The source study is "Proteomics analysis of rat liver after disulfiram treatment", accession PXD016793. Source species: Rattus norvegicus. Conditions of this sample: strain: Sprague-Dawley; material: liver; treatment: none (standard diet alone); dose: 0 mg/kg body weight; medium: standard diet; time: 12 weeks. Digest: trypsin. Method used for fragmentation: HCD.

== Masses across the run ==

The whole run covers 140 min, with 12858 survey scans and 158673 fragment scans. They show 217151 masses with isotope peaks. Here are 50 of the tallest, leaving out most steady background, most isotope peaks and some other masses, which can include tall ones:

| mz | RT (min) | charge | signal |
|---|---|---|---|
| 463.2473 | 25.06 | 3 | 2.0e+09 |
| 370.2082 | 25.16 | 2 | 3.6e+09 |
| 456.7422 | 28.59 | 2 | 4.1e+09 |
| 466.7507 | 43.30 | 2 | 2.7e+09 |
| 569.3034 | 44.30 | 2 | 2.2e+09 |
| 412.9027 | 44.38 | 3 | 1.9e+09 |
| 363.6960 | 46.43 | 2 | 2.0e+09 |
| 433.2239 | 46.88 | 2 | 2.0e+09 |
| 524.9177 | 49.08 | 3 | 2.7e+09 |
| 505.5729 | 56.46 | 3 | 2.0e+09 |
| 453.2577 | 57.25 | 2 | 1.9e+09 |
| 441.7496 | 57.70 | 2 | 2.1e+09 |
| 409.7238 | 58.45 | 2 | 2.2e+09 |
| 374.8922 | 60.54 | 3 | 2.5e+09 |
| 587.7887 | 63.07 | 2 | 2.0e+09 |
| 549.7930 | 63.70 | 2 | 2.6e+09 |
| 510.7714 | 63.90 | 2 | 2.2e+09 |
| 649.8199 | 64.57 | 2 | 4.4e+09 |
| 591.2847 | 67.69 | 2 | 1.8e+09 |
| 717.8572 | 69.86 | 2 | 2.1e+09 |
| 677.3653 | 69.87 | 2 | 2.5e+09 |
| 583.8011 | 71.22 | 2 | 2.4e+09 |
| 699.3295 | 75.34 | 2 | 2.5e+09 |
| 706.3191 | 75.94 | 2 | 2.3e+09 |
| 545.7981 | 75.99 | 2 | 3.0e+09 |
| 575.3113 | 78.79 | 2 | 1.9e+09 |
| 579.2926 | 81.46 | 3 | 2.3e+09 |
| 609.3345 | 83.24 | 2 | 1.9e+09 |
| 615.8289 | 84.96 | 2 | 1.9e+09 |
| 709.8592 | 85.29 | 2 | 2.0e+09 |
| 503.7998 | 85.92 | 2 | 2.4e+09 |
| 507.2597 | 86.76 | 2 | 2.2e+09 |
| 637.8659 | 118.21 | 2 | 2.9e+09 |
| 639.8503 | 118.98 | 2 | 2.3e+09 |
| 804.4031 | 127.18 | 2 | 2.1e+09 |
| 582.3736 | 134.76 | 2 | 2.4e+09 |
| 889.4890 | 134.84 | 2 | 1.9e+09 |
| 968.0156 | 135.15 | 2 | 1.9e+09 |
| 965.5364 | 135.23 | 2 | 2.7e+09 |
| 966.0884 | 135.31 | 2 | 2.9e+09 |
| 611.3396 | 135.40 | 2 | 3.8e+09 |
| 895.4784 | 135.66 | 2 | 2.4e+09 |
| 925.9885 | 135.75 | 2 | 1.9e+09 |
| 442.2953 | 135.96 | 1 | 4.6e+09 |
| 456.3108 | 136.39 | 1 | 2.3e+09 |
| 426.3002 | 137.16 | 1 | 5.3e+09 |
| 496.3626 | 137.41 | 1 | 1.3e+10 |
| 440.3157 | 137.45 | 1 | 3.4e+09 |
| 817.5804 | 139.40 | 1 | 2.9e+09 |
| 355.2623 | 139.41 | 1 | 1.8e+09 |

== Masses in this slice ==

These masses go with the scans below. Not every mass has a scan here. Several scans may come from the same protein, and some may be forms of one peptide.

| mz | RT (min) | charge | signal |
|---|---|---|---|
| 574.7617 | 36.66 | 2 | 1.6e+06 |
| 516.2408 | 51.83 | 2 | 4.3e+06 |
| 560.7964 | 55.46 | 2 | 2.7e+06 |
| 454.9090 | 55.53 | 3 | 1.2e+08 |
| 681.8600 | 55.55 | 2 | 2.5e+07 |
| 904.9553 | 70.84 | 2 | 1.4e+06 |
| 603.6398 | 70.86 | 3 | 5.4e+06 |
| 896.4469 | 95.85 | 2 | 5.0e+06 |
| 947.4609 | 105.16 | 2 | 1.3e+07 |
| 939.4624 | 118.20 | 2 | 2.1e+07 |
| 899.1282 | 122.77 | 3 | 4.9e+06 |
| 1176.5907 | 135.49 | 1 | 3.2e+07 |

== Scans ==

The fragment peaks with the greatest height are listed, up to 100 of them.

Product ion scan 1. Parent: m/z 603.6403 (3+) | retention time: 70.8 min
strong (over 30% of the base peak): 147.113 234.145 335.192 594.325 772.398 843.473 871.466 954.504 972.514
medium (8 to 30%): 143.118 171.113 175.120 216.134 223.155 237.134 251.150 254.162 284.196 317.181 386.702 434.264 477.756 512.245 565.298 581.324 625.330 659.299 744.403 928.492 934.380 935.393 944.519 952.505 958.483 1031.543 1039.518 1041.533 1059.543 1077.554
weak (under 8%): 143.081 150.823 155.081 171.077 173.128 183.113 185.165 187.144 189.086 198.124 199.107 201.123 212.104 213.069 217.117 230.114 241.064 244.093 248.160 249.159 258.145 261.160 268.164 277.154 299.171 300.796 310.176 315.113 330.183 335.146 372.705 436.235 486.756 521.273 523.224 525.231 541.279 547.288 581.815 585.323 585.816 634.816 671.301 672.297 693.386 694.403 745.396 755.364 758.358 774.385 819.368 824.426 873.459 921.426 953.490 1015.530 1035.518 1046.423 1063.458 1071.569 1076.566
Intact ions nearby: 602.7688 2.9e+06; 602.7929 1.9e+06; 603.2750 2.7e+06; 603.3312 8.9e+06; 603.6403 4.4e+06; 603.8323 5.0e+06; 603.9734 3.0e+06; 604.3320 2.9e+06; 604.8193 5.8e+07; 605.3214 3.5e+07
Top hit: C(cam)PGLLTQSQMKPGTYK
How sure: probable
Lower-ranked matches: none found
Protein: 5-hydroxyisourate hydrolase (RGD1309350_predicted, A6HXK1)
Peak labels: 147.11 y1, 310.18 y2, 565.30 y5, 693.39 y6, 824.43 y7, 952.51 y8, 1039.52 y9, 634.82 y11++, 315.11 b3, 541.28 b5, 547.29 y5-H2O

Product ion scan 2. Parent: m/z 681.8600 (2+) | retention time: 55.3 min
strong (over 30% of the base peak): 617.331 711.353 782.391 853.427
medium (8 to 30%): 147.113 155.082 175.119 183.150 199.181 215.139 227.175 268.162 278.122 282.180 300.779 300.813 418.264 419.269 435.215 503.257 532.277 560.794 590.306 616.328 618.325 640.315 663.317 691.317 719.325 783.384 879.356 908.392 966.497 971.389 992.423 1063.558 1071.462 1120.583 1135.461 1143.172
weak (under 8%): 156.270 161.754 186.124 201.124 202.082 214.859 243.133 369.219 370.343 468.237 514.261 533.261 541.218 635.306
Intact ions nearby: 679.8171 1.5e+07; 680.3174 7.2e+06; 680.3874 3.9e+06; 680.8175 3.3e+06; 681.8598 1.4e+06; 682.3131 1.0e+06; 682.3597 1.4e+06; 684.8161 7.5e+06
Top hit: LEGPLAAAHSSGPR
How sure: confident
Lower-ranked matches: none found
Protein: Aspartate dehydrogenase domain-containing protein (Aspdh, Q5I0J9)
Peak labels: 175.12 y1, 503.26 y5, 640.32 y6, 711.35 y7, 782.39 y8, 853.43 y9, 966.50 y10, 1063.56 y11, 532.28 y11++, 1120.58 y12, 560.79 y12++, 243.13 b2, 215.14 a2, 282.18 internal PLA

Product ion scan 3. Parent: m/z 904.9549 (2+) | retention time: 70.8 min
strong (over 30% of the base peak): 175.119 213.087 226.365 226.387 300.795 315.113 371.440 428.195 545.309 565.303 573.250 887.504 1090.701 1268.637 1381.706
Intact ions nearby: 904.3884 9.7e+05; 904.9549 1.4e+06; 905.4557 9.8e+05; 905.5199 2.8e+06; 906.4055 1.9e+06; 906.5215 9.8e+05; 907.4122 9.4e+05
Top hit: C(cam)PGLLTQSQMKPGTYK
How sure: probable
Lower-ranked matches: none found
Protein: 5-hydroxyisourate hydrolase (RGD1309350_predicted, A6HXK1)
Peak labels: 565.30 y5, 1268.64 y11, 1381.71 y12, 315.11 b3, 428.20 b4

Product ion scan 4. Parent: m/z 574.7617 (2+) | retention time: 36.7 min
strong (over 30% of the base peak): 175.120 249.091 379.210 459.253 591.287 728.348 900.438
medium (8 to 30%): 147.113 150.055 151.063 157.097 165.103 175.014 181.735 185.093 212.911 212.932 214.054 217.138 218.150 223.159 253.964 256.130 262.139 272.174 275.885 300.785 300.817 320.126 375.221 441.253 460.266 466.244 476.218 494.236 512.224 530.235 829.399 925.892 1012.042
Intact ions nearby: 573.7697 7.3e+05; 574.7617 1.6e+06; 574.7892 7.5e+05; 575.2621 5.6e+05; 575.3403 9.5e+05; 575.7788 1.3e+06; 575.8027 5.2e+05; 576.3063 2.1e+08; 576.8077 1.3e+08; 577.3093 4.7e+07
Top hit: TM(ox)ATHPDGFR
How sure: confident
Lower-ranked matches: none found
Protein: Aspartate dehydrogenase domain-containing protein (Aspdh, Q5I0J9)
Peak labels: 175.12 y1, 379.21 y3, 494.24 y4, 591.29 y5, 728.35 y6, 829.40 y7, 900.44 y8, 249.09 b2, 320.13 b3, 476.22 y4-H2O, 185.09 b2-CH4SO, 256.13 b3-CH4SO

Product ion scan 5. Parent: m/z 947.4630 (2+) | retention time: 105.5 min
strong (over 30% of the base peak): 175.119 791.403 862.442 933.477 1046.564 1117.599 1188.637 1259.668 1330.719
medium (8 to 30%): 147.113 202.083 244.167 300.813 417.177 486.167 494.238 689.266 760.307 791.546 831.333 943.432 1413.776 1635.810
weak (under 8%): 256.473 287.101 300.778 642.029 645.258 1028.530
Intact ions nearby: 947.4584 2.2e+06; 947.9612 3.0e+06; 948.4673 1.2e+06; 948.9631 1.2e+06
Top hit: NSNTM(ox)AAAALAAPSLGFDR
How sure: confident
Lower-ranked matches: none found
Protein: Aspartate dehydrogenase domain-containing protein (Aspdh, Q5I0J9)
Peak labels: 175.12 y1, 494.24 y4, 791.40 y7, 862.44 y8, 933.48 y9, 1046.56 y10, 1117.60 y11, 1188.64 y12, 1259.67 y13, 1330.72 y14, 202.08 b2, 417.18 b4, 689.27 b7-NH3, 831.33 b9-NH3, 943.43 b10-H2O

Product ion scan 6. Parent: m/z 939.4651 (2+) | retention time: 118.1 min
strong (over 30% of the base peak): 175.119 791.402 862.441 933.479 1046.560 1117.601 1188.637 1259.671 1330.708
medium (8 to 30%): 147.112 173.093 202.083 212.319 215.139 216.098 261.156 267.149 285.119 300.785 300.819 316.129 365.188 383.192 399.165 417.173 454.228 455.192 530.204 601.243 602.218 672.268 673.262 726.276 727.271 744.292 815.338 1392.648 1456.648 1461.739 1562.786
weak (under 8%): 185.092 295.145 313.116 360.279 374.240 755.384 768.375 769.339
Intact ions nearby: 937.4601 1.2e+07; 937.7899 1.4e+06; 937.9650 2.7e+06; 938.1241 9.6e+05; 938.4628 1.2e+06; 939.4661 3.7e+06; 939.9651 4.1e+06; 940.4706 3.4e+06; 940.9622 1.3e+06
Compared with scan 5, this peptide measures about 16.00 Da lighter. Shared peaks include that scan's y7, y8, y9, y10, y11, y12, y13 and y14.
Top hit: NSNTMAAAALAAPSLGFDR
How sure: confident
Lower-ranked matches: none found
Protein: Aspartate dehydrogenase domain-containing protein (Aspdh, Q5I0J9)
Peak labels: 175.12 y1, 791.40 y7, 862.44 y8, 933.48 y9, 1046.56 y10, 1117.60 y11, 1188.64 y12, 1259.67 y13, 1330.71 y14, 1461.74 y15, 1562.79 y16, 202.08 b2, 316.13 b3, 417.17 b4, 399.17 b4-H2O, 530.20 b5-H2O, 601.24 b6-H2O, 602.22 b6-NH3, 672.27 b7-H2O, 673.26 b7-NH3, 744.29 b8-NH3, 815.34 b9-NH3, 185.09 internal PS, 216.10 internal NT

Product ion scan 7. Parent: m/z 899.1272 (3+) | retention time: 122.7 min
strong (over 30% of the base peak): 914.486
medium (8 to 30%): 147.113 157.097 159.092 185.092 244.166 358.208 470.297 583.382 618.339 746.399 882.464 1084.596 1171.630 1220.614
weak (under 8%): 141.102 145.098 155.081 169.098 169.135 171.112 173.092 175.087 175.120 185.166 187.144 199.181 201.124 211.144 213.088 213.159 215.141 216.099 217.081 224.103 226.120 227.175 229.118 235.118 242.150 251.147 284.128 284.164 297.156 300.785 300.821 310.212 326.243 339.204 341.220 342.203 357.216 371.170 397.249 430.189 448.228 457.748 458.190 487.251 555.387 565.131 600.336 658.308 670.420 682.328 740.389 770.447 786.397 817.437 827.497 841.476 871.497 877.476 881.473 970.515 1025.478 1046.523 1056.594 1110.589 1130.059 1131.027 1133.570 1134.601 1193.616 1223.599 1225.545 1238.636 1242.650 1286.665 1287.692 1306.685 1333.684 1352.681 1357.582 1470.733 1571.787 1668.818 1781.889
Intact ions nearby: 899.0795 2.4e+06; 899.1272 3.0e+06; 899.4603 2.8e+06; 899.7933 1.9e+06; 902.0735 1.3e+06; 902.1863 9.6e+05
Top hit: ATESSPLTTHVLDTASGLPAQGLC(cam)LR
How sure: confident
Lower-ranked matches: none found
Protein: 5-hydroxyisourate hydrolase (RGD1309350_predicted, A6HXK1)
Peak labels: 175.12 y1, 448.23 y3, 618.34 y5, 746.40 y6, 817.44 y7, 914.49 y8, 457.75 y8++, 1084.60 y10, 1171.63 y11, 1242.65 y12, 1110.59 y21++, 173.09 b2, 1025.48 b10, 1352.68 b13, 1668.82 b17, 1781.89 b18, 155.08 b2-H2O, 284.13 b3-H2O, 458.19 b5-H2O, 145.10 a2, 216.10 internal ASG, 297.16 internal PAQ, 339.20 internal GLPA
Likely also present: SPWSM(ox)DENLM(ox)HISYEAGILENPK (3+), giving 147.11 y1, 185.09 b2, 244.17 y2, 358.21 y3, 371.17 b3, 487.25 y4, 600.34 y5, 841.48 y8, 970.52 y9, 1220.61 y11

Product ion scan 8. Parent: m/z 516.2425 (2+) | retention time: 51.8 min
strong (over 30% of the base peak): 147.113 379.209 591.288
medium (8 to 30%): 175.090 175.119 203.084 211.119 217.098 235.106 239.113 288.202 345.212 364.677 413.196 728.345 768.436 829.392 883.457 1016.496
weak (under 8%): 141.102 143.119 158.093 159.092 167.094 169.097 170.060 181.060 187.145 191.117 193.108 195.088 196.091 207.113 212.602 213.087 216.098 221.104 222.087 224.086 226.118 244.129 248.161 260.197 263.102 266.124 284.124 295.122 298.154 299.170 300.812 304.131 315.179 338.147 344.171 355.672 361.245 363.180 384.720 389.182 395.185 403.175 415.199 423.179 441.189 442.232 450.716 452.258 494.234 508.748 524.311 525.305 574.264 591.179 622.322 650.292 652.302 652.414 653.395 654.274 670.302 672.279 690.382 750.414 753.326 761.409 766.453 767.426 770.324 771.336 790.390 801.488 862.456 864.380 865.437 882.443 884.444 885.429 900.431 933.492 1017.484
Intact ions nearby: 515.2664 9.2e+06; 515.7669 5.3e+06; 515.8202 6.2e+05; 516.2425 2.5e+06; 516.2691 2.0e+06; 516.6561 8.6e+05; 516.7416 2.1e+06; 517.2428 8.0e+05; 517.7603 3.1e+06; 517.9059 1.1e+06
Relative to scan 4, this peptide measures about 117.04 Da lighter. Shared peaks include that scan's y1, y3, y4, y5, y6, y7 and y8. Shifted by that mass: scan 4's b3 to 203.08 (b2 here).
Top hit: MATHPDGFR
How sure: confident
Lower-ranked matches: none found
Protein: Aspartate dehydrogenase domain-containing protein (Aspdh, Q5I0J9)
Peak labels: 175.12 y1, 379.21 y3, 494.23 y4, 591.29 y5, 728.35 y6, 364.68 y6++, 829.39 y7, 415.20 y7++, 900.43 y8, 450.72 y8++, 203.08 b2, 304.13 b3, 441.19 b4, 158.09 y1-NH3, 574.26 y5-NH3, 355.67 y6-H2O++, 423.18 b4-H2O, 175.09 a2, 413.20 a4

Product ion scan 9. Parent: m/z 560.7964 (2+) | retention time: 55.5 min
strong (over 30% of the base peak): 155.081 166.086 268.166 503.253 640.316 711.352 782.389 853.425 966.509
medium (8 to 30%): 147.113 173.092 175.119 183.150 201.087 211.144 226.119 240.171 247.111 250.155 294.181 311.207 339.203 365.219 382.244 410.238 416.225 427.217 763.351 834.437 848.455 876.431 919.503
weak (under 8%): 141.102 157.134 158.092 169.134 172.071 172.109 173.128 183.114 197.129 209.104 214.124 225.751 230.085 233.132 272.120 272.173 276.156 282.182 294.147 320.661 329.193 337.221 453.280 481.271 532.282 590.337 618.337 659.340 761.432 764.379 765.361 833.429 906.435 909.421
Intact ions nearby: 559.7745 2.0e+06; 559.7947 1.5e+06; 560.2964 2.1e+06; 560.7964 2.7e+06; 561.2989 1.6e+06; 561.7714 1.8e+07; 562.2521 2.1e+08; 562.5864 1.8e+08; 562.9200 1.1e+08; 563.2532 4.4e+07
Compared with scan 2, the neutral mass is about 242.13 Da lighter. Shared peaks include scan 2's y1, y5, y6, y7, y8, y9, y10 and y11++.
Top hit: GPLAAAHSSGPR
How sure: confident
Lower-ranked matches: none found
Protein: Aspartate dehydrogenase domain-containing protein (Aspdh, Q5I0J9)
Peak labels: 175.12 y1, 272.17 y2, 329.19 y3, 416.23 y4, 503.25 y5, 640.32 y6, 320.66 y6++, 711.35 y7, 782.39 y8, 853.43 y9, 427.22 y9++, 966.51 y10, 532.28 y11++, 155.08 b2, 268.17 b3, 339.20 b4, 410.24 b5, 481.27 b6, 618.34 b7, 158.09 y1-NH3, 764.38 y8-H2O, 765.36 y8-NH3, 250.16 b3-H2O, 240.17 a3, 311.21 a4, 382.24 a5, 453.28 a6, 590.34 a7, 183.15 internal PL-CO, 209.10 internal AH, 211.14 internal PL, 282.18 internal PLA

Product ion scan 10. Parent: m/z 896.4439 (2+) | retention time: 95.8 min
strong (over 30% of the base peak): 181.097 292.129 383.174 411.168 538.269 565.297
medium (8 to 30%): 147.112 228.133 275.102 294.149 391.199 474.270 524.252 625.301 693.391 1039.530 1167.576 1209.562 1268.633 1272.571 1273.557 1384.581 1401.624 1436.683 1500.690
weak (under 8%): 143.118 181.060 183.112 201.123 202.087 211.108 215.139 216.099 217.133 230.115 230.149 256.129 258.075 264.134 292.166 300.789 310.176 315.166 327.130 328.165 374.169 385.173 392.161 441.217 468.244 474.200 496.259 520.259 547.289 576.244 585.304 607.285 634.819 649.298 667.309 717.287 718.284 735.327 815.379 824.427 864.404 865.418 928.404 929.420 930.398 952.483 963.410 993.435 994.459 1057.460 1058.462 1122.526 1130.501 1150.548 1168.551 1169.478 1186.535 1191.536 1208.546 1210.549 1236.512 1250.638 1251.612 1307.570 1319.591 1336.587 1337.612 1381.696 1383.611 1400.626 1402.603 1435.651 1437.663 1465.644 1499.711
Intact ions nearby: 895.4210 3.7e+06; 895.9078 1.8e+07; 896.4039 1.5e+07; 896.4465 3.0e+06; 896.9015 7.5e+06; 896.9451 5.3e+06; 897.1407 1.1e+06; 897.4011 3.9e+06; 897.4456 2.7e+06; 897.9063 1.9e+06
Compared with scan 3, the neutral mass is about 17.02 Da lighter. The peaks in common include that scan's y5, y11 and y12. Moved by the same mass: that scan's b4 to 411.17.
Top hit: C(pyrocam)PGLLTQSQMKPGTYK
How sure: likely
Lower-ranked matches: none found
Protein: 5-hydroxyisourate hydrolase (RGD1309350_predicted, A6HXK1), if the peptide is right
Peak labels: 147.11 y1, 310.18 y2, 468.24 y4, 565.30 y5, 693.39 y6, 824.43 y7, 952.48 y8, 1039.53 y9, 520.26 y9++, 1167.58 y10, 1268.63 y11, 634.82 y11++, 1381.70 y12, 411.17 b4, 524.25 b5, 625.30 b6, 292.17 y2-H2O, 547.29 y5-H2O, 1150.55 y10-NH3, 1250.64 y11-H2O, 1251.61 y11-NH3, 607.29 b6-H2O, 1209.56 b11-H2O, 1210.55 b11-NH3, 383.17 a4, 496.26 a5, 256.13 internal PGT

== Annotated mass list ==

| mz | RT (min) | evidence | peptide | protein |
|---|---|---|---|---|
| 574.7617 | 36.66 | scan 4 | TM(ox)ATHPDGFR | Aspdh |
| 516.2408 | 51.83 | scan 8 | MATHPDGFR | Aspdh |
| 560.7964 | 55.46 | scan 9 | GPLAAAHSSGPR | Aspdh |
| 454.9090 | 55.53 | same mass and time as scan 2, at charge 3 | LEGPLAAAHSSGPR | Aspdh |
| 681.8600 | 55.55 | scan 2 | LEGPLAAAHSSGPR | Aspdh |
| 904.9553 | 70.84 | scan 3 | C(cam)PGLLTQSQMKPGTYK | 5-hydroxyisourate hydrolase (A6HXK1) |
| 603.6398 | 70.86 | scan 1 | C(cam)PGLLTQSQMKPGTYK | 5-hydroxyisourate hydrolase (A6HXK1) |
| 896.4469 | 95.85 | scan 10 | C(pyrocam)PGLLTQSQMKPGTYK (uncertain) | 5-hydroxyisourate hydrolase (A6HXK1), if the peptide is right |
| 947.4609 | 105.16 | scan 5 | NSNTM(ox)AAAALAAPSLGFDR | Aspdh |
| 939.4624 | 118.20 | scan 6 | NSNTMAAAALAAPSLGFDR | Aspdh |
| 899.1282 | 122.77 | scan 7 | ATESSPLTTHVLDTASGLPAQGLC(cam)LR | 5-hydroxyisourate hydrolase (A6HXK1) |
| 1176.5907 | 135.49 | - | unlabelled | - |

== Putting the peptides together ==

- Scans 1, 3 and 7: 2 peptides of 5-hydroxyisourate hydrolase (RGD1309350_predicted, A6HXK1). These scans cover residues 43-68 and 93-108 of its 159 residues. Scan 10 may belong here too.
- Scans 2, 4, 5, 6, 8 and 9: 5 peptides of Aspartate dehydrogenase domain-containing protein (Aspdh, Q5I0J9). These scans cover residues 153-176 and 194-212 of its 297 residues.